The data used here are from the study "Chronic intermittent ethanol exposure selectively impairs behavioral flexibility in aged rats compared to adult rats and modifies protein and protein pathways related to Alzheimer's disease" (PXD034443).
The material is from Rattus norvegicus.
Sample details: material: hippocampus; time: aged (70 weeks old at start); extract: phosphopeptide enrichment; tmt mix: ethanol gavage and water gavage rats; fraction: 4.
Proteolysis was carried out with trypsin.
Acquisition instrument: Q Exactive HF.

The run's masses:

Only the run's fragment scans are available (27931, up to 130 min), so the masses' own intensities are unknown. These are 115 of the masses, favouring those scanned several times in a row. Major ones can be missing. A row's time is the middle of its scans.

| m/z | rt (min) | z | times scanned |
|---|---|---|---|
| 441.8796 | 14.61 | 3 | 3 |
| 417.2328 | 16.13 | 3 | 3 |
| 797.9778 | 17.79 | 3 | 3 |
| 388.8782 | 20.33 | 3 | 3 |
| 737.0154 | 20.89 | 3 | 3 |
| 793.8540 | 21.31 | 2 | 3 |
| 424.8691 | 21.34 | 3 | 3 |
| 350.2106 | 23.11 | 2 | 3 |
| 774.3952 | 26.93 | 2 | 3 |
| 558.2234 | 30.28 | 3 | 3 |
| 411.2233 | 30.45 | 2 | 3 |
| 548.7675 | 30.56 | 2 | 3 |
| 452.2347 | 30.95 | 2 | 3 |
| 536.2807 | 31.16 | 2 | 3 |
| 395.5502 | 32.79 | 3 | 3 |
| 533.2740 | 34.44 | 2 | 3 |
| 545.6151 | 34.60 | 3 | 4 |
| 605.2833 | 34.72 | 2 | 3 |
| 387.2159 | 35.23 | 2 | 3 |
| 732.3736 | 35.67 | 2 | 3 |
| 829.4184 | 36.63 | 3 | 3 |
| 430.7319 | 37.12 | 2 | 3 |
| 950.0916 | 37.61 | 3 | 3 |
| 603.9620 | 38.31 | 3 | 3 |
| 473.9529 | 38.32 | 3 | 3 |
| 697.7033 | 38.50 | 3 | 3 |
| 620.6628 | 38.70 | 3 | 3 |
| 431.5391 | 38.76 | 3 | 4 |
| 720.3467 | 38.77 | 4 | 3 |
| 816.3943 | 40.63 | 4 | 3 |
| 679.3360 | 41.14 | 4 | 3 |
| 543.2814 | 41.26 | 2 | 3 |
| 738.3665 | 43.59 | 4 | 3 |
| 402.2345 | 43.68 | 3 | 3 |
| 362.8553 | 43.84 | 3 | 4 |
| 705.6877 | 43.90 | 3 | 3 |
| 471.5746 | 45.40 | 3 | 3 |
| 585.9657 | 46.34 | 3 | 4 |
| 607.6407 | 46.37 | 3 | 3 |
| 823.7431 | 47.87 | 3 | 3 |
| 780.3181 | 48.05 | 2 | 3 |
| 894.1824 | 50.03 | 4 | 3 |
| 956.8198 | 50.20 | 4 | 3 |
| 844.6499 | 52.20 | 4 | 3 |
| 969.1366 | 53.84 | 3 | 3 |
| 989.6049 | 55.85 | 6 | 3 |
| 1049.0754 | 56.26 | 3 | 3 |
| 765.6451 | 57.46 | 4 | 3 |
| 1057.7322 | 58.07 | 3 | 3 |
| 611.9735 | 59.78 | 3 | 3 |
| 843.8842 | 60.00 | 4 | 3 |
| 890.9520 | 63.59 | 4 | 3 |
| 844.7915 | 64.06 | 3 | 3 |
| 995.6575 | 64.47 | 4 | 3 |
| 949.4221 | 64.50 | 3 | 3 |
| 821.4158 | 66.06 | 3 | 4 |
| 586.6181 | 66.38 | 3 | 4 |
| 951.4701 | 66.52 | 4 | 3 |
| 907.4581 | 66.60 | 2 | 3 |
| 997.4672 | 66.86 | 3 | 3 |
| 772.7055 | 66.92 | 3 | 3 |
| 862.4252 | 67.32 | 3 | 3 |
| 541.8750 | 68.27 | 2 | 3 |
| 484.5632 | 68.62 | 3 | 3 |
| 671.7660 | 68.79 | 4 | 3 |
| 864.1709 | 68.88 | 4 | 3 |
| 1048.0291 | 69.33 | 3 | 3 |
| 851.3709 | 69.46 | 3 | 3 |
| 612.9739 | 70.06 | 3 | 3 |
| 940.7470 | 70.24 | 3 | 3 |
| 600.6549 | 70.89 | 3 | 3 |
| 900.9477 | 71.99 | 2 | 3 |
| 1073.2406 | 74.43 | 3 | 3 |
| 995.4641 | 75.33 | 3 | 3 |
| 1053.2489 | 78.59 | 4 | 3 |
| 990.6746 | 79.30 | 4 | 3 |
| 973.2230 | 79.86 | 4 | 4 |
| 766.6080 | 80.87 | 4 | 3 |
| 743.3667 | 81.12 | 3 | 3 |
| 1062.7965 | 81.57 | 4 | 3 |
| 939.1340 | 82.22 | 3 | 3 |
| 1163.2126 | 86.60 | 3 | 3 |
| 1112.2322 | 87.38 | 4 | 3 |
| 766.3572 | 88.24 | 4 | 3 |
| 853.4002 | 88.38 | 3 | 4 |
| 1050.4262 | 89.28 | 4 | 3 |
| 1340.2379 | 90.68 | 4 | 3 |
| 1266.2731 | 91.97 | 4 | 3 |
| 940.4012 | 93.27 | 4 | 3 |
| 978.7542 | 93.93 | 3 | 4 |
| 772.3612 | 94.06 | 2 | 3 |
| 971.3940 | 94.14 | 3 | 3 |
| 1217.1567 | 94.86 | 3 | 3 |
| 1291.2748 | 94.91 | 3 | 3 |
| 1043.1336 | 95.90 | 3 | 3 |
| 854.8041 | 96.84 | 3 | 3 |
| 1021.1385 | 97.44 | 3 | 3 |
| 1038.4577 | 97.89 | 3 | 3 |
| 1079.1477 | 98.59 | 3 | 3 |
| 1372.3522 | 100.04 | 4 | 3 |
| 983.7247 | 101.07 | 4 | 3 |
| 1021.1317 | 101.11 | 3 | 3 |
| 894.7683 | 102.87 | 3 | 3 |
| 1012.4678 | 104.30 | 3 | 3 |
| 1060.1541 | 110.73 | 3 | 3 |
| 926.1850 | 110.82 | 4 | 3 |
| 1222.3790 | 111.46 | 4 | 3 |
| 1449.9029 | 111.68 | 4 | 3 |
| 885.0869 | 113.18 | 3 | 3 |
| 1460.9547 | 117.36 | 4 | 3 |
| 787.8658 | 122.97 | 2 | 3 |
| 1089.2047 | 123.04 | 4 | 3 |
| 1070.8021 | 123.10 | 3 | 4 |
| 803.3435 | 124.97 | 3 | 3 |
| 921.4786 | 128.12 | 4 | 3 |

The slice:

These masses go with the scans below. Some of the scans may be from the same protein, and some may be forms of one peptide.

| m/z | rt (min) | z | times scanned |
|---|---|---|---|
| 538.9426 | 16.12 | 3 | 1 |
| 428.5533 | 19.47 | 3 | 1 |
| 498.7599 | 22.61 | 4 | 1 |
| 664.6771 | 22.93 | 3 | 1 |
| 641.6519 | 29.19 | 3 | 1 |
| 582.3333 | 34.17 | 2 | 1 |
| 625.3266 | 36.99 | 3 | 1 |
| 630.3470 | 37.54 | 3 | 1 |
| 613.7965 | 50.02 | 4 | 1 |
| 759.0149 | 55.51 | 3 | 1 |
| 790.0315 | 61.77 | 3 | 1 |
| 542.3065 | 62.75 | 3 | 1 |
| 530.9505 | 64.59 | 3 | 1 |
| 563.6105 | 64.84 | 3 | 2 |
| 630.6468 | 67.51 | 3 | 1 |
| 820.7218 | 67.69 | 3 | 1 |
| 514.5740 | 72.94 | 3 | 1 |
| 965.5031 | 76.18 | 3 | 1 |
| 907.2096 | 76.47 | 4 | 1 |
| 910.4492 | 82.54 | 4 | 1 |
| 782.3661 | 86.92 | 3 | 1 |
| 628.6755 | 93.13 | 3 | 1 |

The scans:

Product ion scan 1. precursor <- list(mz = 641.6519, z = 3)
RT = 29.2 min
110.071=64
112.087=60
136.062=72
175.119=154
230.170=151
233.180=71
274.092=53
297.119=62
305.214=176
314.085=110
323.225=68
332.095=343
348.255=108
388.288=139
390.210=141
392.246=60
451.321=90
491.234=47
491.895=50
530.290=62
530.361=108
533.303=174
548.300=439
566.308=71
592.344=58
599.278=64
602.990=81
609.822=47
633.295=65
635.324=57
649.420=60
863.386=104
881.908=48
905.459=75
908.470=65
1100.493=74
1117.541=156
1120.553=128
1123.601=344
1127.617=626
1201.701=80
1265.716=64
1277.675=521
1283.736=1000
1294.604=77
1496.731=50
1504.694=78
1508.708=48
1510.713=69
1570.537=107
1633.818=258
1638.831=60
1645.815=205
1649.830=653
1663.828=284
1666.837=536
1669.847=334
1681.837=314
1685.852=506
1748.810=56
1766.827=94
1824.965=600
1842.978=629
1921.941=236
Ions assigned:
m/z 175.119: y1 +R
m/z 390.210: y4 +AGS
m/z 633.295: y6 +NE
m/z 533.303: y7++ +K[TMTpro]
m/z 1277.675: y9 +PD
m/z 392.246: b1 +[TMTpro]-S
m/z 548.300: b3-H3PO4
m/z 112.087: imm R-NH3
m/z 305.214: tag ion
Ranking:
* [TMTpro]-SSS[Phospho]PDK[TMTpro]NEAGSR	75%
* [TMTpro]-SS[Phospho]SPDK[TMTpro]NEAGSR	15%
The doubt is over which residue is modified.

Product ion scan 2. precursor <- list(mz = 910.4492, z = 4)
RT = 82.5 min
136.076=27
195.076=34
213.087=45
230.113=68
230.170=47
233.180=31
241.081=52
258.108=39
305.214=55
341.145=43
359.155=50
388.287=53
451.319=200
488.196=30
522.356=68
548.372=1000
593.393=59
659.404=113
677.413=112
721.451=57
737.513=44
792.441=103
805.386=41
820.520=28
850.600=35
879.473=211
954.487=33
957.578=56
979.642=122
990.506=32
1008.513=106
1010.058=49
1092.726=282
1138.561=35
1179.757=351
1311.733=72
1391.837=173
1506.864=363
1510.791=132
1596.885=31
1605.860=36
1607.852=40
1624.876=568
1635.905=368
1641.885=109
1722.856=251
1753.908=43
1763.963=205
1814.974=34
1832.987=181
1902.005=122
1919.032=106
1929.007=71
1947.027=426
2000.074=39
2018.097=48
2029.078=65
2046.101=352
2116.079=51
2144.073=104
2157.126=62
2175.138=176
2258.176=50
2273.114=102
Ions assigned:
m/z 451.319: y1 +K[TMTpro]
m/z 548.372: y2 +P
m/z 677.413: y3 +E
m/z 792.441: y4 +D
m/z 879.473: y5 +S
m/z 1008.513: y6 +E
m/z 737.513: b1 +[TMTpro]-K[TMTpro]
m/z 850.600: b2 +L
m/z 979.642: b3 +E
m/z 1092.726: b4 +I
m/z 1179.757: b5 +S
m/z 1391.837: b7 +PD
m/z 1506.864: b8 +D
m/z 1635.905: b9 +E
m/z 1763.963: b10 +Q
m/z 2144.073: b13 +S[Phospho]NV
m/z 2273.114: b14 +E
m/z 659.404: y3-H2O
m/z 990.506: y6-H2O
m/z 1832.987: b11-H3PO4
m/z 1947.027: b12-H3PO4
m/z 2046.101: b13-H3PO4
m/z 2175.138: b14-H3PO4
m/z 2116.079: a13
m/z 213.087: internal PD
m/z 230.113: internal TQ
m/z 258.108: internal EQ
m/z 341.145: internal ETQ-H2O
m/z 359.155: internal ETQ
m/z 488.196: internal ETQE
m/z 305.214: tag ion
Ranking:
* [TMTpro]-K[TMTpro]LEISPDDEQS[Phospho]NVETQEESDEPK[TMTpro]	98%

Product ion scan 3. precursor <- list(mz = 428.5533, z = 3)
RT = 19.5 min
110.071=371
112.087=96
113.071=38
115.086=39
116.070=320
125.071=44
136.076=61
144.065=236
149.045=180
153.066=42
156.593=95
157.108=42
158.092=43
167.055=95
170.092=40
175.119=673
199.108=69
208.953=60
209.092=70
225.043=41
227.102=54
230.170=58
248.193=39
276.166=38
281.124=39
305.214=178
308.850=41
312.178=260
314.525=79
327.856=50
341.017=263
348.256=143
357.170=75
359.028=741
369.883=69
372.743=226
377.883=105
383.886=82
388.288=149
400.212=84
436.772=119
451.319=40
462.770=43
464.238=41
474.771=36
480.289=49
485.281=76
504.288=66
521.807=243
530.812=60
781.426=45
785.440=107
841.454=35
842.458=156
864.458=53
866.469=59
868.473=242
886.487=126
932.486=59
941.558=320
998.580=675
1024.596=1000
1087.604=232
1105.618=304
Ions assigned:
m/z 175.119: y1 +R
m/z 312.178: y2 +H
m/z 156.593: y2++
m/z 372.743: y3++ +K[TMTpro]
m/z 436.772: y4++ +Q
m/z 480.289: y5++ +S
m/z 144.065: b1 +[Acetyl]-T
m/z 157.108: y1-H2O
m/z 158.092: y1-NH3
m/z 941.558: y5-H2O
m/z 521.807: y6-H3PO4++
m/z 227.102: b2-H3PO4
m/z 116.070: a1
m/z 110.071: imm H
m/z 112.087: imm R-NH3
m/z 305.214: tag ion
Ranking:
* [Acetyl]-TT[Phospho]SQK[TMTpro]HR	70%
* [Acetyl]-TTS[Phospho]QK[TMTpro]HR	20%
* [Acetyl]-T[Phospho]TSQK[TMTpro]HR	5%
The doubt is over which residue is modified.

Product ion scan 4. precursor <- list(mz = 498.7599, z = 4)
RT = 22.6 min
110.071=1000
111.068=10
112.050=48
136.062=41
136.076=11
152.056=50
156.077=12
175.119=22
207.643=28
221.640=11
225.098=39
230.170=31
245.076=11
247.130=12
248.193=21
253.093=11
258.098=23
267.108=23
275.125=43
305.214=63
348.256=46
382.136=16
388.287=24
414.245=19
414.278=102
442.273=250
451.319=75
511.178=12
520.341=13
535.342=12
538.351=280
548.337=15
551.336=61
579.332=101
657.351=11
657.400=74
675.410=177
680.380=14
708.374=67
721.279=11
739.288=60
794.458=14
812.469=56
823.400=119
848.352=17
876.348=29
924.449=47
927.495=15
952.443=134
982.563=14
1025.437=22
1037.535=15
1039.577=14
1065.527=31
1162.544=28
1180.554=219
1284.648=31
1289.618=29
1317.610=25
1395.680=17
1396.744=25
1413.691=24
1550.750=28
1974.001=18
Ions assigned:
m/z 451.319: y1 +K[TMTpro]
m/z 538.351: y2 +S
m/z 675.410: y3 +H
m/z 812.469: y4 +H
m/z 927.495: y5 +D
m/z 1284.648: y8 +DEI
m/z 1413.691: y9 +E
m/z 1550.750: y10 +H
m/z 442.273: b1 +[TMTpro]-H
m/z 221.640: b1++
m/z 579.332: b2 +H
m/z 708.374: b3 +E
m/z 823.400: b4 +D
m/z 952.443: b5 +E
m/z 1065.527: b6 +I
m/z 1180.554: b7 +D
m/z 1317.610: b8 +H
m/z 520.341: y2-H2O
m/z 657.400: y3-H2O
m/z 794.458: y4-H2O
m/z 1395.680: y9-H2O
m/z 1162.544: b7-H2O
m/z 414.278: a1
m/z 551.336: a2
m/z 680.380: a3
m/z 924.449: a5
m/z 1037.535: a6
m/z 1289.618: a8
m/z 225.098: internal HS
m/z 245.076: internal ED
m/z 247.130: internal HH-CO
m/z 253.093: internal DH
m/z 267.108: internal HE
m/z 275.125: internal HH
m/z 382.136: internal HED
m/z 511.178: internal HEDE
m/z 110.071: imm H
m/z 305.214: tag ion
Ranking:
* [TMTpro]-HHEDEIDHHSK[TMTpro]	99%

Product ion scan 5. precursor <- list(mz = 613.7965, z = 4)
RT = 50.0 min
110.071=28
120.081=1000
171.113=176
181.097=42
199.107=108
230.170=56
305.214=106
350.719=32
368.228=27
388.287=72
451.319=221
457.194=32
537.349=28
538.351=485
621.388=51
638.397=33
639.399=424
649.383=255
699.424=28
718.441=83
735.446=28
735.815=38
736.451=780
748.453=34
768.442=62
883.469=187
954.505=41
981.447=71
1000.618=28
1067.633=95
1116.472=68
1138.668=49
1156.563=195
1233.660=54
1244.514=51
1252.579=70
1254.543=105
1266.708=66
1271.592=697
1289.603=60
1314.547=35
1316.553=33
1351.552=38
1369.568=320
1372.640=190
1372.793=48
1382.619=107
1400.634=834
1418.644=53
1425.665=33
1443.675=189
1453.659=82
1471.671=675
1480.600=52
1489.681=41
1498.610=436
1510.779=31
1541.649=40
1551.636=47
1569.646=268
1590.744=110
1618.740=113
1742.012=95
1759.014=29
Ions assigned:
m/z 451.319: y1 +K[TMTpro]
m/z 538.351: y2 +S
m/z 639.399: y3 +T
m/z 736.451: y4 +P
m/z 699.424: b3 +[TMTpro]-RTH
m/z 981.447: b5 +S[Phospho]D
m/z 1254.543: b8 +ASD
m/z 1369.568: b9 +D
m/z 457.194: b9+++
m/z 1498.610: b10 +E
m/z 1569.646: b11 +A
m/z 621.388: y3-H2O
m/z 718.441: y4-H2O
m/z 768.442: b4-H3PO4
m/z 883.469: b5-H3PO4
m/z 954.505: b6-H3PO4
m/z 1156.563: b8-H3PO4
m/z 1271.592: b9-H3PO4
m/z 1351.552: b9-H2O
m/z 1400.634: b10-H3PO4
m/z 1480.600: b10-H2O
m/z 1471.671: b11-H3PO4
m/z 1551.636: b11-H2O
m/z 1618.740: b12-H3PO4
m/z 1541.649: a11
m/z 171.113: internal PT-CO
m/z 181.097: internal PT-H2O
m/z 199.107: internal PT
m/z 110.071: imm H
m/z 120.081: imm F
m/z 305.214: tag ion
Ranking:
* [TMTpro]-RTHS[Phospho]DASDDEAFPTSK[TMTpro]	90%

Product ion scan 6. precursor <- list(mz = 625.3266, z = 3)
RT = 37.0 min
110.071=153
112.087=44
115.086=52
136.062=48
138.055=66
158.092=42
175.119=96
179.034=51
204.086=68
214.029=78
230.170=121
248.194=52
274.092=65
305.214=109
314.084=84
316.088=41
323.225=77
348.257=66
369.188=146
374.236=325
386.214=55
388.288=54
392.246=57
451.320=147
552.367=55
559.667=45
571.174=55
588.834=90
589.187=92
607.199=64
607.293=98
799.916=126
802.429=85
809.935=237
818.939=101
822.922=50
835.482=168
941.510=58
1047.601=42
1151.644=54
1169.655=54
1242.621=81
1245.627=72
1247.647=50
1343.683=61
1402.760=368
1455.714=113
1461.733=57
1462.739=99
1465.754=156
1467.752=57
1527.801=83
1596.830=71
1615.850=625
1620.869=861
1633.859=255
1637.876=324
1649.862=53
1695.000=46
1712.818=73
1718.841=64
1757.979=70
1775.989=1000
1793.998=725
Ions assigned:
m/z 451.320: y1 +K[TMTpro]
m/z 835.482: y5
m/z 588.834: y8++ +QGR
m/z 1402.760: y10 +PE
m/z 941.510: b6-H3PO4
m/z 112.087: imm R-NH3
m/z 305.214: tag ion
Ranking:
* [TMTpro]-S[Phospho]PEQGRPSAEK[TMTpro]	90%

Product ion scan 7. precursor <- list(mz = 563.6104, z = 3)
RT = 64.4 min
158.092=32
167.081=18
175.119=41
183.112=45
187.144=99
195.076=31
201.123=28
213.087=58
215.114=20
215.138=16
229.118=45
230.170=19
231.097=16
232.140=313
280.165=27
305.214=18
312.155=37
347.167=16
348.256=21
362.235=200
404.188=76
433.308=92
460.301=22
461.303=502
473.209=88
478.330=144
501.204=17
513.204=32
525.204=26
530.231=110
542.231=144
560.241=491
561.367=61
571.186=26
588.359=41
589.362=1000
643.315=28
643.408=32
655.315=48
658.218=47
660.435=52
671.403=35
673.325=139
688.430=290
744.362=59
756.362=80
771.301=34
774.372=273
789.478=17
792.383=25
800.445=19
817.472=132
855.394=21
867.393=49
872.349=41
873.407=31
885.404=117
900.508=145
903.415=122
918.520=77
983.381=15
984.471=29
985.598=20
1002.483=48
Ions assigned:
m/z 175.119: y1 +R
m/z 232.140: y2 +G
m/z 347.167: y3 +D
m/z 404.188: y4 +G
m/z 571.186: y5 +S[Phospho]
m/z 658.218: y6 +S
m/z 771.301: y7 +I
m/z 872.349: y8 +T
m/z 501.204: y9++ +E
m/z 362.235: b1 +[TMTpro]-G
m/z 461.303: b2 +V
m/z 589.362: b3 +Q
m/z 688.430: b4 +V
m/z 817.472: b5 +E
m/z 918.520: b6 +T
m/z 158.092: y1-NH3
m/z 215.114: y2-NH3
m/z 473.209: y5-H3PO4
m/z 560.241: y6-H3PO4
m/z 673.325: y7-H3PO4
m/z 774.372: y8-H3PO4
m/z 903.415: y9-H3PO4
m/z 983.381: y9-H2O
m/z 1002.483: y10-H3PO4
m/z 671.403: b4-NH3
m/z 800.445: b5-NH3
m/z 900.508: b6-H2O
m/z 433.308: a2
m/z 561.367: a3
m/z 660.435: a4
m/z 789.478: a5
m/z 183.112: internal IS-H2O
m/z 187.144: internal TI-CO
m/z 201.123: internal IS
m/z 213.087: internal ET-H2O
m/z 215.138: internal TI
m/z 229.118: internal VE
m/z 231.097: internal ET
m/z 305.214: tag ion
Ranking:
* [TMTpro]-GVQVETISS[Phospho]GDGR	98%

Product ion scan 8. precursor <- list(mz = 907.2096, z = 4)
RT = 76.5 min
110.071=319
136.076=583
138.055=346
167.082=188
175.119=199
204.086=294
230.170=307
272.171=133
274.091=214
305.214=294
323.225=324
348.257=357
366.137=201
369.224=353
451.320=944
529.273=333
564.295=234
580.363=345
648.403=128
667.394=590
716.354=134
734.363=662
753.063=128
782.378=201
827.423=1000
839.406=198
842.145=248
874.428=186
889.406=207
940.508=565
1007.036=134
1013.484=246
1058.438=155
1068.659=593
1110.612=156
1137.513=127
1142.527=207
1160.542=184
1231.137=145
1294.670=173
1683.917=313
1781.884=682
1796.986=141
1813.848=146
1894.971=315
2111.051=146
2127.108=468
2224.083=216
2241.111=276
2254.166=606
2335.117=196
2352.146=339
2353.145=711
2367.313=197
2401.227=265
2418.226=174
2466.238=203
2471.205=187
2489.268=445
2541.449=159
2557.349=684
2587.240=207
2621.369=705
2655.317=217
Ions assigned:
m/z 451.320: y1 +K[TMTpro]
m/z 580.363: y2 +E
m/z 667.394: y3 +S
m/z 827.423: y4 +C[Carbamidomethyl]
m/z 940.508: y5 +I
m/z 1110.612: y7 +AV
m/z 1781.884: b13
m/z 1894.971: b14 +I
m/z 2111.051: b16 +SE
m/z 2353.145: b18 +NQ
m/z 839.406: b19+++ +Y
m/z 2587.240: b20 +A
m/z 1068.659: b7-H3PO4
m/z 1683.917: b13-H3PO4
m/z 1796.986: b14-H3PO4
m/z 1007.036: b16-H3PO4++
m/z 2127.108: b17-H3PO4
m/z 2335.117: b18-H2O
m/z 2418.226: b19-H3PO4
m/z 2489.268: b20-H3PO4
m/z 1294.670: b21-H3PO4++
m/z 136.076: imm Y
m/z 305.214: tag ion
Ranking:
* [TMTpro]-RRPVSVS[Phospho]PSSSQEISENQYAVIC[Carbamidomethyl]SEK[TMTpro]	65%
* [TMTpro]-RRPVS[Phospho]VSPSSSQEISENQYAVIC[Carbamidomethyl]SEK[TMTpro]	10%
* [TMTpro]-RRPVSVSPSSS[Phospho]QEISENQYAVIC[Carbamidomethyl]SEK[TMTpro]	5%
* [TMTpro]-RRPVSVSPSS[Phospho]SQEISENQYAVIC[Carbamidomethyl]SEK[TMTpro]	5%
The doubt is over which residue is modified.

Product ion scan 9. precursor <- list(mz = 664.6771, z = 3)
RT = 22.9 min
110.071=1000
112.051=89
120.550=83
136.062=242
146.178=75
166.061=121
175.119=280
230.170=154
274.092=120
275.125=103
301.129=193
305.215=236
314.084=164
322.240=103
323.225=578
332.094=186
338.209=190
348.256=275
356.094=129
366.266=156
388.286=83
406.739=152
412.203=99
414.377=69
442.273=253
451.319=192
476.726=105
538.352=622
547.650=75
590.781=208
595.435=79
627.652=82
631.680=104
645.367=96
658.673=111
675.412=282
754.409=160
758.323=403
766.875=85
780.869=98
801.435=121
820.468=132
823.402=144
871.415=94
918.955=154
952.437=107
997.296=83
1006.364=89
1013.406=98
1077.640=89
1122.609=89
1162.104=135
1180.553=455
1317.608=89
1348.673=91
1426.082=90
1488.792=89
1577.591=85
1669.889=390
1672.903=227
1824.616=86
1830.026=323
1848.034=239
Same neutral mass as scan 4, in a different charge state and at about the same time. The peaks in common include that scan's b1, b4, b5, b7, b8, y1, y2 and y3.
Ions assigned:
m/z 451.319: y1 +K[TMTpro]
m/z 538.352: y2 +S
m/z 675.412: y3 +H
m/z 338.209: y3++
m/z 406.739: y4++ +H
m/z 442.273: b1 +[TMTpro]-H
m/z 823.402: b4 +HED
m/z 412.203: b4++
m/z 952.437: b5 +E
m/z 476.726: b5++
m/z 1180.553: b7 +ID
m/z 590.781: b7++
m/z 1317.608: b8 +H
m/z 766.875: y10-H2O++
m/z 658.673: parent-H2O+++
m/z 110.071: imm H
m/z 305.215: tag ion
Ranking:
* [TMTpro]-HHEDEIDHHSK[TMTpro]	99%

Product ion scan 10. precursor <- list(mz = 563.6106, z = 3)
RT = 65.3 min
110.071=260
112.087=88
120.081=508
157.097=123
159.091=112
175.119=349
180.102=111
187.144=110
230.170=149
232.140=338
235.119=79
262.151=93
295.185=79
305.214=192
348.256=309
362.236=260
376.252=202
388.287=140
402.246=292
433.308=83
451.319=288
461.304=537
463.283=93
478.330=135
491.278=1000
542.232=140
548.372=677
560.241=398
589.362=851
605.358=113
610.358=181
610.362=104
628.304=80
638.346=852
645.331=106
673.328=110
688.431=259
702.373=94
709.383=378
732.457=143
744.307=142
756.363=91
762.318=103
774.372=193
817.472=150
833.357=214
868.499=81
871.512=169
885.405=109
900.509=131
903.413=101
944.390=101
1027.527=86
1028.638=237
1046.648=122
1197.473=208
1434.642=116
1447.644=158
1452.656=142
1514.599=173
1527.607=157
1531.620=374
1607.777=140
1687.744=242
The same precursor as scan 7. Recurring here: scan 7's b1, b2, b3, b4, b5, y1 and y2.
Ions assigned:
m/z 175.119: y1 +R
m/z 232.140: y2 +G
m/z 362.236: b1 +[TMTpro]-G
m/z 461.304: b2 +V
m/z 589.362: b3 +Q
m/z 688.431: b4 +V
m/z 817.472: b5 +E
m/z 560.241: y6-H3PO4
m/z 673.328: y7-H3PO4
m/z 774.372: y8-H3PO4
m/z 903.413: y9-H3PO4
m/z 900.509: b6-H2O
m/z 433.308: a2
m/z 112.087: imm R-NH3
m/z 305.214: tag ion
Ranking:
* [TMTpro]-GVQVETISS[Phospho]GDGR	55%
* [TMTpro]-GVQVETIS[Phospho]SGDGR	40%
The doubt is over which residue is modified.

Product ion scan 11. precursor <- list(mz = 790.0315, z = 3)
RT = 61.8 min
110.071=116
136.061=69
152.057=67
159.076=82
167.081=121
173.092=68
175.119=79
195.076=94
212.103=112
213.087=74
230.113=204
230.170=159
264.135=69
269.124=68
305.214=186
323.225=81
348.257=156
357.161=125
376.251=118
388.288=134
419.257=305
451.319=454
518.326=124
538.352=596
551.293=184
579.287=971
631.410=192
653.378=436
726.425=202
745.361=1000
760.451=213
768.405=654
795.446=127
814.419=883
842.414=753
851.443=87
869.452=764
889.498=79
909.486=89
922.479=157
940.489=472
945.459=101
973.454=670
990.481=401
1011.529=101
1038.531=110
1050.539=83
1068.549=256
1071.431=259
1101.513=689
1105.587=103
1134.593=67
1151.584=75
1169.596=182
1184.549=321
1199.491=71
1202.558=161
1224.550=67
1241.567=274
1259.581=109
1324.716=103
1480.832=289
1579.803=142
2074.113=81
Ions assigned:
m/z 451.319: y1 +K[TMTpro]
m/z 538.352: y2 +S
m/z 653.378: y3 +D
m/z 768.405: y4 +D
m/z 869.452: y5 +T
m/z 940.489: y6 +A
m/z 1011.529: y7 +A
m/z 1068.549: y8 +G
m/z 1169.596: y9 +T
m/z 419.257: b1 +[TMTpro]-N
m/z 579.287: b2 +C[Carbamidomethyl]
m/z 1071.431: b6
m/z 1199.491: b7 +Q
m/z 851.443: y5-H2O
m/z 922.479: y6-H2O
m/z 1050.539: y8-H2O
m/z 1151.584: y9-H2O
m/z 745.361: b4-H3PO4
m/z 842.414: b5-H3PO4
m/z 973.454: b6-H3PO4
m/z 1101.513: b7-H3PO4
m/z 1202.558: b8-H3PO4
m/z 1259.581: b9-H3PO4
m/z 551.293: a2
m/z 1184.549: parent++
m/z 159.076: internal TG
m/z 173.092: internal AT
m/z 212.103: internal QT-H2O
m/z 230.113: internal QT
m/z 357.161: internal PMQ
m/z 305.214: tag ion
Ranking:
* [TMTpro]-NC[Carbamidomethyl]PS[Phospho]PMQTGAATDDSK[TMTpro]	99%

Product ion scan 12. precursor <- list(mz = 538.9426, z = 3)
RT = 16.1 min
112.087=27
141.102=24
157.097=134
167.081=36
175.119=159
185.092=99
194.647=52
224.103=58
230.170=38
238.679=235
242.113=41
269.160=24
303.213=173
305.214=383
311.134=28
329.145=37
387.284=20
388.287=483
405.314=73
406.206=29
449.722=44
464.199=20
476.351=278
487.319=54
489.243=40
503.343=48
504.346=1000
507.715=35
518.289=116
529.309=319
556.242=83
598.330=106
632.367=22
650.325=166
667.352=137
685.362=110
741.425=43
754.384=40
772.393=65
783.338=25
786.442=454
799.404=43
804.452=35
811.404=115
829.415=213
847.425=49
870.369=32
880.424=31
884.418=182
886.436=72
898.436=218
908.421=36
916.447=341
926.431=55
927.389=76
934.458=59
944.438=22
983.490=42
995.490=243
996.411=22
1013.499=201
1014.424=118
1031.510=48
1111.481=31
Ions assigned:
m/z 529.309: b2 +[TMTpro]-SH
m/z 783.338: b4 +S[Phospho]S
m/z 870.369: b5 +S
m/z 598.330: b3-H3PO4
m/z 685.362: b4-H3PO4
m/z 772.393: b5-H3PO4
m/z 305.214: tag ion
Ranking:
* [TMTpro]-SHS[Phospho]SSFFK[TMTpro]	65%
* [TMTpro]-SHSS[Phospho]SFFK[TMTpro]	10%
* [TMTpro]-SHSSS[Phospho]FFK[TMTpro]	5%
The doubt is over which residue is modified.

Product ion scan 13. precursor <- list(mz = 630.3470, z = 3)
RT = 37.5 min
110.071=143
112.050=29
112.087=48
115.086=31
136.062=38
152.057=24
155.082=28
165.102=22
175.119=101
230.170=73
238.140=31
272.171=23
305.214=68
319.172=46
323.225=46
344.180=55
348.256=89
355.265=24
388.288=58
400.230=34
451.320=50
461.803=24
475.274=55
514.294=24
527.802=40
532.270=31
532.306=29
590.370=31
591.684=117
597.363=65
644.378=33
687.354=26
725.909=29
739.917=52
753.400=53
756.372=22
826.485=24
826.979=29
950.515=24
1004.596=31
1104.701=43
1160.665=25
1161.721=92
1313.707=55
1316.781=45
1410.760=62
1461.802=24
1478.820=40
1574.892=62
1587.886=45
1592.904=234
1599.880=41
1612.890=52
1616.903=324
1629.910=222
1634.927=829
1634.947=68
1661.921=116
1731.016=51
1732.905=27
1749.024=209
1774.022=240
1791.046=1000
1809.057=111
Ions assigned:
m/z 175.119: y1 +R
m/z 319.172: y3 +GS
m/z 475.274: y4 +R
m/z 238.140: y4++
m/z 687.354: y6 +PD
m/z 344.180: y6++
m/z 461.803: b3++ +[TMTpro]-K[TMTpro]AN
m/z 756.372: y7-H3PO4
m/z 1104.701: b5-H3PO4
m/z 1316.781: b7-H3PO4
m/z 112.087: imm R-NH3
m/z 305.214: tag ion
Ranking:
* [TMTpro]-K[TMTpro]ANLS[Phospho]PDRGSR	90%

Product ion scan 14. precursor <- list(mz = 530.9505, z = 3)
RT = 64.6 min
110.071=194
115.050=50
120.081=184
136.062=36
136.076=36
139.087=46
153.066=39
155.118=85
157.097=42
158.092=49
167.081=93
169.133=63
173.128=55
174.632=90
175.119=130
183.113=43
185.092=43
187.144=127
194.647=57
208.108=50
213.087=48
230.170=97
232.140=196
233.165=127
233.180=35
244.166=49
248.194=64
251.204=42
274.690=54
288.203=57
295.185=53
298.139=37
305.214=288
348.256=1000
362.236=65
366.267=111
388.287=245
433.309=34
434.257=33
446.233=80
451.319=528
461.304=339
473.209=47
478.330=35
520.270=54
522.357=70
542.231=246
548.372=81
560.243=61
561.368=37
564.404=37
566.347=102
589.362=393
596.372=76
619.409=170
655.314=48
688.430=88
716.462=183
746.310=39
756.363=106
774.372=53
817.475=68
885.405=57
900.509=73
Compared with scan 7, the neutral mass is about 97.98 Da lighter. Recurring here: scan 7's b1, b2, b3, b4, b5, y1 and y2. Shifted by that mass: scan 7's y5 to 473.209, y6 to 560.243, y8 to 774.372.
Ions assigned:
m/z 175.119: y1 +R
m/z 232.140: y2 +G
m/z 473.209: y5 +S[Dehydrated]GD
m/z 560.243: y6 +S
m/z 774.372: y8 +TI
m/z 362.236: b1 +[TMTpro]-G
m/z 461.304: b2 +V
m/z 589.362: b3 +Q
m/z 688.430: b4 +V
m/z 817.475: b5 +E
m/z 158.092: y1-NH3
m/z 542.231: y6-H2O
m/z 655.314: y7-H2O
m/z 756.363: y8-H2O
m/z 885.405: y9-H2O
m/z 900.509: b6-H2O
m/z 433.309: a2
m/z 561.368: a3
m/z 305.214: tag ion
Ranking:
* [TMTpro]-GVQVETISS[Dehydrated]GDGR	60%
* [TMTpro]-GVQVETISSGD[Dehydrated]GR	20%
* [TMTpro]-GVQVETIS[Dehydrated]SGDGR	5%
The doubt is over which residue is modified.

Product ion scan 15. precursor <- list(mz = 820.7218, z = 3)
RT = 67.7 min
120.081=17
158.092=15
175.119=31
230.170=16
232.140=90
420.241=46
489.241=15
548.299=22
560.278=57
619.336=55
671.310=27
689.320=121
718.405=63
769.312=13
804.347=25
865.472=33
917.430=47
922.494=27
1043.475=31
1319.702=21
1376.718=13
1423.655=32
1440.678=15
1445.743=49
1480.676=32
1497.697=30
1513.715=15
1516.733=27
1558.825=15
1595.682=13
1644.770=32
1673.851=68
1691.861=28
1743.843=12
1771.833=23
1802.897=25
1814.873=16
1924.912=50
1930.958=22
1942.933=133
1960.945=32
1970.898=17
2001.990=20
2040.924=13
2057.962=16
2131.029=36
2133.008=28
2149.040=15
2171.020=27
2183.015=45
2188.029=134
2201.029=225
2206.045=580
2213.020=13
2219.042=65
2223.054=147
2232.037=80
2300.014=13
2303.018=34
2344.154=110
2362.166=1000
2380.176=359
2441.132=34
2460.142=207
Ions assigned:
m/z 175.119: y1 +R
m/z 232.140: y2 +G
m/z 489.241: y5 +GAE
m/z 560.278: y6 +A
m/z 689.320: y7 +E
m/z 804.347: y8 +D
m/z 917.430: y9 +L
m/z 1595.682: y16
m/z 2040.924: y20
m/z 420.241: b1 +[TMTpro]-D
m/z 548.299: b2 +Q
m/z 619.336: b3 +A
m/z 718.405: b4 +V
m/z 865.472: b5 +F
m/z 922.494: b6 +G
m/z 1319.702: b10
m/z 1376.718: b11 +G
m/z 1771.833: b14 +S[Phospho]LD
m/z 158.092: y1-NH3
m/z 671.310: y7-H2O
m/z 1043.475: y11-H3PO4
m/z 1440.678: y15-H3PO4
m/z 1497.697: y16-H3PO4
m/z 1644.770: y17-H3PO4
m/z 1743.843: y18-H3PO4
m/z 1814.873: y19-H3PO4
m/z 1942.933: y20-H3PO4
m/z 1445.743: b12-H3PO4
m/z 1558.825: b13-H3PO4
m/z 1673.851: b14-H3PO4
m/z 1802.897: b15-H3PO4
m/z 1930.958: b17-H3PO4
m/z 2001.990: b18-H3PO4
m/z 2131.029: b19-H3PO4
m/z 2460.142: parent
m/z 120.081: imm F
Ranking:
* [TMTpro]-DQAVFGPGSRGS[Phospho]LDEAGAEGR	98%

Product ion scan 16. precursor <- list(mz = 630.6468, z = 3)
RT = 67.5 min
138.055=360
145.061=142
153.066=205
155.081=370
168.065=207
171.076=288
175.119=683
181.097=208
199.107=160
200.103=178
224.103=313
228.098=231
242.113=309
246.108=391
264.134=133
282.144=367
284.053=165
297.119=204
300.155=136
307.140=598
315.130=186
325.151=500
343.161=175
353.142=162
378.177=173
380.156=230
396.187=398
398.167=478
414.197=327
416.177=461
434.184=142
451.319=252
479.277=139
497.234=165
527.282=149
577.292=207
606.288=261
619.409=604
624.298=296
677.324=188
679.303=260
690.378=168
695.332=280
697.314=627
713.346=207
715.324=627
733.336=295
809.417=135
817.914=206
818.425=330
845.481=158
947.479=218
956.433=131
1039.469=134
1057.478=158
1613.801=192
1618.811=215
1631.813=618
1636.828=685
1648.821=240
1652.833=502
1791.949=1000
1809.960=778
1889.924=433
Ions assigned:
m/z 175.119: y1 +R
m/z 577.292: y5
m/z 690.378: y6 +L
m/z 947.479: y8 +EQ
m/z 845.481: b5-H3PO4
m/z 809.417: b12-H3PO4++
m/z 1889.924: parent
Ranking:
* [TMTpro]-LS[Phospho]RSDEQLSSLDR	65%
* [TMTpro]-LSRS[Phospho]DEQLSSLDR	25%
The doubt is over which residue is modified.

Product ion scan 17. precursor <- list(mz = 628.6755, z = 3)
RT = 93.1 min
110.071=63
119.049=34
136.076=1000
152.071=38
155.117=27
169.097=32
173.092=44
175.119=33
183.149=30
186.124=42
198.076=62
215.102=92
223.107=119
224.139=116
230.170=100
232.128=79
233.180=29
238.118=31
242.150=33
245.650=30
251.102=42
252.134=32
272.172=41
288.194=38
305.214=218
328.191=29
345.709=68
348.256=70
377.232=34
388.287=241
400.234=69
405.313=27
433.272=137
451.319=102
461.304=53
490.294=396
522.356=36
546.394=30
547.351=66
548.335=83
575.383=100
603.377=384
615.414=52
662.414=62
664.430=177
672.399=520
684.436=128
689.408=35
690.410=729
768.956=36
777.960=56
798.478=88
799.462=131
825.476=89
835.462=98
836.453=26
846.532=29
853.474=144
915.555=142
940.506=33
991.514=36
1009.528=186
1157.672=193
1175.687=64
Ions assigned:
m/z 232.128: y2 +NV
m/z 664.430: y3 +K[TMTpro]
m/z 433.272: b1 +[TMTpro]-Q
m/z 490.294: b2 +G
m/z 603.377: b3 +L
m/z 690.410: b4 +S
m/z 853.474: b5 +Y
m/z 940.506: b6 +S
m/z 215.102: y2-NH3
m/z 846.532: y5-H3PO4
m/z 672.399: b4-H2O
m/z 835.462: b5-H2O
m/z 836.453: b5-NH3
m/z 1009.528: b7-H3PO4
m/z 777.960: b9-H3PO4++
m/z 575.383: a3
m/z 662.414: a4
m/z 825.476: a5
m/z 223.107: internal SY-CO
m/z 251.102: internal SY
m/z 546.394: internal LK[TMTpro]
m/z 547.351: internal K[TMTpro]N
m/z 136.076: imm Y
m/z 305.214: tag ion
Ranking:
* [TMTpro]-QGLSYSS[Phospho]LK[TMTpro]NV	98%

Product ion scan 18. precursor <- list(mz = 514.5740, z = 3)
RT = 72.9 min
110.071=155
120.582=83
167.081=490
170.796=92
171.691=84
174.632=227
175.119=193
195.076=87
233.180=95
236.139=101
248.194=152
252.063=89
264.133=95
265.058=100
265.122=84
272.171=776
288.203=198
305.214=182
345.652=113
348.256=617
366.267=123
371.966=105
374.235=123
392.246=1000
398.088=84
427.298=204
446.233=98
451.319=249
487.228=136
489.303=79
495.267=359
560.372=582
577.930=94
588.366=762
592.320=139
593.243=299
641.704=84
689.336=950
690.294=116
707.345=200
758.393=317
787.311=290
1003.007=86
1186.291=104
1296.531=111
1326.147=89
Ions assigned:
m/z 175.119: y1 +R
m/z 272.171: y2 +P
m/z 593.243: y5 +PGS[Phospho]
m/z 690.294: y6 +P
m/z 345.652: y6++
m/z 392.246: b1 +[TMTpro]-S
m/z 489.303: b2 +P
m/z 588.366: b3 +V
m/z 495.267: y5-H3PO4
m/z 592.320: y6-H3PO4
m/z 560.372: a3
m/z 265.058: internal PS[Phospho]
m/z 305.214: tag ion
Ranking:
* [TMTpro]-SPVPS[Phospho]PPGS[Phospho]PR	99%

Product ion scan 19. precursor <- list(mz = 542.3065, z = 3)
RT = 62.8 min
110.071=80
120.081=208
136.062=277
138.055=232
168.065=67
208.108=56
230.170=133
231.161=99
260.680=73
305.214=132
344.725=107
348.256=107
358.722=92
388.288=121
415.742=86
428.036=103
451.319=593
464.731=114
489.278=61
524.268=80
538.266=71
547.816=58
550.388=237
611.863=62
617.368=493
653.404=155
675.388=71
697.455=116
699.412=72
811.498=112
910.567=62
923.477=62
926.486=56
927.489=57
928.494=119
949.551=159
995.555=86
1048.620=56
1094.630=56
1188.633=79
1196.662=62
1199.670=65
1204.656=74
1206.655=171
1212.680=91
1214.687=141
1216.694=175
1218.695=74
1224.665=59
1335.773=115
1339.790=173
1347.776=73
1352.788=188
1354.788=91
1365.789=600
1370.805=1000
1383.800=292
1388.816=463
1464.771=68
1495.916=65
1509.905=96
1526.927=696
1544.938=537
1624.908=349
Ions assigned:
m/z 451.319: y1 +K[TMTpro]
m/z 550.388: y2 +V
m/z 697.455: y3 +F
m/z 811.498: y4 +N
m/z 910.567: y5 +V
m/z 231.161: b1++ +[TMTpro]-R
m/z 464.731: b5++
m/z 538.266: b6++ +F
m/z 617.368: b3-H3PO4
m/z 358.722: b4-H3PO4++
m/z 415.742: b5-H3PO4++
m/z 489.278: b6-H3PO4++
m/z 1624.908: parent
m/z 120.081: imm F
m/z 305.214: tag ion
Ranking:
* [TMTpro]-RSS[Phospho]VNFVK[TMTpro]	70%
* [TMTpro]-RS[Phospho]SVNFVK[TMTpro]	30%
The doubt is over which residue is modified.

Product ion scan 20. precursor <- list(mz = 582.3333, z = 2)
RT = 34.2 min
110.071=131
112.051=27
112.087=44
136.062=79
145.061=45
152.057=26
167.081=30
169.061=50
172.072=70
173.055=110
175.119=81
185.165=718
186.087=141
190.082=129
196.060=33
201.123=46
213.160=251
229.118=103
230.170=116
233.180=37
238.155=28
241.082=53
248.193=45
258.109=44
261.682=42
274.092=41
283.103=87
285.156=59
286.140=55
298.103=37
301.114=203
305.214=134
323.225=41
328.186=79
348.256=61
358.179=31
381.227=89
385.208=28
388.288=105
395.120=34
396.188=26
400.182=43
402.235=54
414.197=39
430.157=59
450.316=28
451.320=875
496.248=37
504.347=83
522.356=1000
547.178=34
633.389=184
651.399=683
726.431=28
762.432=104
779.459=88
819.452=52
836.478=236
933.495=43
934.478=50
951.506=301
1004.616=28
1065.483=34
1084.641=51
Ions assigned:
m/z 451.320: y1 +K[TMTpro]
m/z 522.356: y2 +A
m/z 651.399: y3 +E
m/z 779.459: y4 +Q
m/z 836.478: y5 +G
m/z 951.506: y6 +D
m/z 213.160: b2 +VL
m/z 328.186: b3 +D
m/z 385.208: b4 +G
m/z 504.347: y2-H2O
m/z 633.389: y3-H2O
m/z 762.432: y4-NH3
m/z 381.227: y4-H2O++
m/z 819.452: y5-NH3
m/z 933.495: y6-H2O
m/z 934.478: y6-NH3
m/z 185.165: a2
m/z 145.061: internal DG-CO
m/z 173.055: internal DG
m/z 186.087: internal GQ
m/z 201.123: internal LD-CO
m/z 229.118: internal LD
m/z 258.109: internal QE
m/z 286.140: internal LDG
m/z 301.114: internal DGQ
m/z 414.197: internal LDGQ
m/z 430.157: internal DGQE
m/z 305.214: tag ion
Ranking:
* VLDGQEAK[TMTpro]	99%

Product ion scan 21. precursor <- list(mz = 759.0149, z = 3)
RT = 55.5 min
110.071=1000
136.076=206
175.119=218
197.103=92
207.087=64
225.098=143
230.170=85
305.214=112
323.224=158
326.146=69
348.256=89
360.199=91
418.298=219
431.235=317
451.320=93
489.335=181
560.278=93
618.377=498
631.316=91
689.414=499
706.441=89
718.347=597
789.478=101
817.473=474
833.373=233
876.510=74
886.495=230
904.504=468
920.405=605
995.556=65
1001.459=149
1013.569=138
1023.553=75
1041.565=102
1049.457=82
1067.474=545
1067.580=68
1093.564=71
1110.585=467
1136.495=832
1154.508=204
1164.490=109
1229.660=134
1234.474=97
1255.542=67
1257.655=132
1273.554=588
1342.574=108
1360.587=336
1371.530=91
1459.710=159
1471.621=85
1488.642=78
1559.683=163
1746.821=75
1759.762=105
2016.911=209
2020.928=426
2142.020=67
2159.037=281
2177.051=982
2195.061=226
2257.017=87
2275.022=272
Ions assigned:
m/z 175.119: y1 +R
m/z 360.199: y3 +GQ
m/z 431.235: y4 +A
m/z 560.278: y5 +E
m/z 631.316: y6 +A
m/z 718.347: y7 +S
m/z 833.373: y8 +D
m/z 920.405: y9 +S
m/z 1067.474: y10 +F
m/z 1234.474: y11 +S[Phospho]
m/z 1371.530: y12 +H
m/z 418.298: b1 +[TMTpro]-L
m/z 489.335: b2 +A
m/z 618.377: b3 +E
m/z 689.414: b4 +A
m/z 817.473: b5 +Q
m/z 904.504: b6 +S
m/z 1041.565: b7 +H
m/z 1049.457: y10-H2O
m/z 1136.495: y11-H3PO4
m/z 1273.554: y12-H3PO4
m/z 1360.587: y13-H3PO4
m/z 1488.642: y14-H3PO4
m/z 1559.683: y15-H3PO4
m/z 1759.762: y17-H3PO4
m/z 886.495: b6-H2O
m/z 1023.553: b7-H2O
m/z 1110.585: b8-H3PO4
m/z 1257.655: b9-H3PO4
m/z 1459.710: b11-H3PO4
m/z 1746.821: b14-H3PO4
m/z 789.478: a5
m/z 876.510: a6
m/z 1013.569: a7
m/z 2275.022: parent
m/z 197.103: internal SH-CO
m/z 207.087: internal SH-H2O
m/z 225.098: internal SH
m/z 110.071: imm H
m/z 305.214: tag ion
Ranking:
* [TMTpro]-LAEAQSHS[Phospho]FSDSAEAGQR	99%

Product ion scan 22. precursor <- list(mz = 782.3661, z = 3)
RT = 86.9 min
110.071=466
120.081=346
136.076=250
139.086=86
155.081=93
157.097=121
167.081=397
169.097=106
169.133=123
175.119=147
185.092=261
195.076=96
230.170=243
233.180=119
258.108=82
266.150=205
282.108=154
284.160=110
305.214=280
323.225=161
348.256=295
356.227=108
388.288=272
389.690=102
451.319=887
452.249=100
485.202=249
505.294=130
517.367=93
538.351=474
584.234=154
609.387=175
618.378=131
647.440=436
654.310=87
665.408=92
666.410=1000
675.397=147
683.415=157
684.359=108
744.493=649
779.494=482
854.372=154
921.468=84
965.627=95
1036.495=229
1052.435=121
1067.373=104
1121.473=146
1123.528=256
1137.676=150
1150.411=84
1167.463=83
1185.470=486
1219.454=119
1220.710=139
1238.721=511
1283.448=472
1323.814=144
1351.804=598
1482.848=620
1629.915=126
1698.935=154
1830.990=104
Ions assigned:
m/z 451.319: y1 +K[TMTpro]
m/z 538.351: y2 +S
m/z 609.387: y3 +A
m/z 666.410: y4 +G
m/z 779.494: y5 +L
m/z 452.249: b1 +[TMTpro]-M[Oxidation]
m/z 654.310: b3 +SD
m/z 1067.373: b6 +S[Phospho]MD
m/z 1283.448: b8 +TD
m/z 854.372: b5-H3PO4
m/z 1150.411: b7-H2O
m/z 1185.470: b8-H3PO4
m/z 1219.454: b8-CH4SO
m/z 266.150: internal PSV-H2O
m/z 284.160: internal PSV
m/z 305.214: tag ion
Ranking:
* [TMTpro]-M[Oxidation]SDS[Phospho]MDTDPSVLGASK[TMTpro]	95%

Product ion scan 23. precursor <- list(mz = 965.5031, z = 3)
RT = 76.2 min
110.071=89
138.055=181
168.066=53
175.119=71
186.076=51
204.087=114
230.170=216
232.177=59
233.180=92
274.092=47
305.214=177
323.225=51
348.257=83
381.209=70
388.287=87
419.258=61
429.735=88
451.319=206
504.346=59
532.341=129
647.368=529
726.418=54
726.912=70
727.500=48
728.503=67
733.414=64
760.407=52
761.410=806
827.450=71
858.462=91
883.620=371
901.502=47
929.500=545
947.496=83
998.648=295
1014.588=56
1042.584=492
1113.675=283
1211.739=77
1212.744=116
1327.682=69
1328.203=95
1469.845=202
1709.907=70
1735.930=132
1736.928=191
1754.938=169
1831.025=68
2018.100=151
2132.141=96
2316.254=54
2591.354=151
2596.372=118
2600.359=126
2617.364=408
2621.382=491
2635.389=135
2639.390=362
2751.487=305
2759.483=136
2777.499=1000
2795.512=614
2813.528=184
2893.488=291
Ions assigned:
m/z 451.319: y1 +K[TMTpro]
m/z 883.620: y2 +K[TMTpro]
m/z 998.648: y3 +D
m/z 1113.675: y4 +D
m/z 1212.744: y5 +V
m/z 1469.845: y7 +QE
m/z 419.258: b2 +[TMTpro]-GG
m/z 532.341: b3 +I
m/z 647.368: b4 +D
m/z 761.410: b5 +N
m/z 858.462: b6 +P
m/z 929.500: b7 +A
m/z 1042.584: b8 +I
m/z 726.418: y7-H2O++
m/z 726.912: y7-NH3++
m/z 827.450: y9-H3PO4++
m/z 1754.938: y10-H3PO4
m/z 1327.682: b11-H3PO4
m/z 504.346: a3
m/z 733.414: a5
m/z 901.502: a7
m/z 1014.588: a8
m/z 305.214: tag ion
Ranking:
* [TMTpro]-GGIDNPAITS[Phospho]DQEVDDK[TMTpro]K[TMTpro]	98%

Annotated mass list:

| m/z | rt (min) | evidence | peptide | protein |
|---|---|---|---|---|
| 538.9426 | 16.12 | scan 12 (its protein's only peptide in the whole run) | [TMTpro]-SHS[Phospho]SSFFK[TMTpro] (site uncertain) | Ddt (rests on one peptide) |
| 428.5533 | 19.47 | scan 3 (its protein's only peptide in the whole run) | [Acetyl]-TT[Phospho]SQK[TMTpro]HR (site uncertain) | Banf1 (rests on one peptide) |
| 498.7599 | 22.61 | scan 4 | [TMTpro]-HHEDEIDHHSK[TMTpro] | Atp5if1 |
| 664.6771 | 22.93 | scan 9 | [TMTpro]-HHEDEIDHHSK[TMTpro] | Atp5if1 |
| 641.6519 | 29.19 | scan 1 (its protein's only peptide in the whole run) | [TMTpro]-SSS[Phospho]PDK[TMTpro]NEAGSR (site uncertain) | Clasp2 (rests on one peptide) |
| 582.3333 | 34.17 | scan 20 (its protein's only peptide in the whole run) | VLDGQEAK[TMTpro] | Auh (rests on one peptide) |
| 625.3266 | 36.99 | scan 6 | [TMTpro]-S[Phospho]PEQGRPSAEK[TMTpro] | Fam117b |
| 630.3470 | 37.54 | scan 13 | [TMTpro]-K[TMTpro]ANLS[Phospho]PDRGSR | Zc3h18 |
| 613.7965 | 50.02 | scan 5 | [TMTpro]-RTHS[Phospho]DASDDEAFPTSK[TMTpro] | Arhgap5 |
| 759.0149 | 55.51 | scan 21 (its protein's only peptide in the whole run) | [TMTpro]-LAEAQSHS[Phospho]FSDSAEAGQR | Zmat3 (rests on one peptide) |
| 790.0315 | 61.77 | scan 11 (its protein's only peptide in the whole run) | [TMTpro]-NC[Carbamidomethyl]PS[Phospho]PMQTGAATDDSK[TMTpro] | Elavl4 (rests on one peptide) |
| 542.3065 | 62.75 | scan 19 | [TMTpro]-RSS[Phospho]VNFVK[TMTpro] (site uncertain) | Hspa12b |
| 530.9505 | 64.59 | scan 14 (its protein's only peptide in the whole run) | [TMTpro]-GVQVETISS[Dehydrated]GDGR (site uncertain) | Fkbp1a (rests on one peptide) |
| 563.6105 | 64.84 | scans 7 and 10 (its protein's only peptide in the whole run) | [TMTpro]-GVQVETISS[Phospho]GDGR | Fkbp1a (rests on one peptide) |
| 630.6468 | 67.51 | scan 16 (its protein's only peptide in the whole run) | [TMTpro]-LS[Phospho]RSDEQLSSLDR (site uncertain) | Rapgef1 (rests on one peptide) |
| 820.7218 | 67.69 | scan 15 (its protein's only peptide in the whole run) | [TMTpro]-DQAVFGPGSRGS[Phospho]LDEAGAEGR | Dennd6a (rests on one peptide) |
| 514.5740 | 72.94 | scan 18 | [TMTpro]-SPVPS[Phospho]PPGS[Phospho]PR | Hspa12b |
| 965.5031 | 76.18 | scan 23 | [TMTpro]-GGIDNPAITS[Phospho]DQEVDDK[TMTpro]K[TMTpro] | Arhgap5 |
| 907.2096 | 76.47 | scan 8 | [TMTpro]-RRPVSVS[Phospho]PSSSQEISENQYAVIC[Carbamidomethyl]SEK[TMTpro] (site uncertain) | Stxbp5 |
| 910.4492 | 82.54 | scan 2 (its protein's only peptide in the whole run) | [TMTpro]-K[TMTpro]LEISPDDEQS[Phospho]NVETQEESDEPK[TMTpro] | Gnl3 (rests on one peptide) |
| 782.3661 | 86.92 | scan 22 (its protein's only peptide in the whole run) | [TMTpro]-M[Oxidation]SDS[Phospho]MDTDPSVLGASK[TMTpro] | Rab3b (rests on one peptide) |
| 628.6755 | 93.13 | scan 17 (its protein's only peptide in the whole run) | [TMTpro]-QGLSYSS[Phospho]LK[TMTpro]NV | Il1rap (rests on one peptide) |

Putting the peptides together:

- Scans 5 and 23: 2 peptides of Rho GTPase-activating protein 5 (Arhgap5, A6HBI5). These scans cover residues 1171-1186 and 1210-1227 of its 1503 residues.
- Scans 18 and 19: 2 peptides of Heat shock protein family A (Hsp70) member 12B (Hspa12b, A0A8I5Y935). These scans cover residues 21-31 and 452-459 of its 705 residues.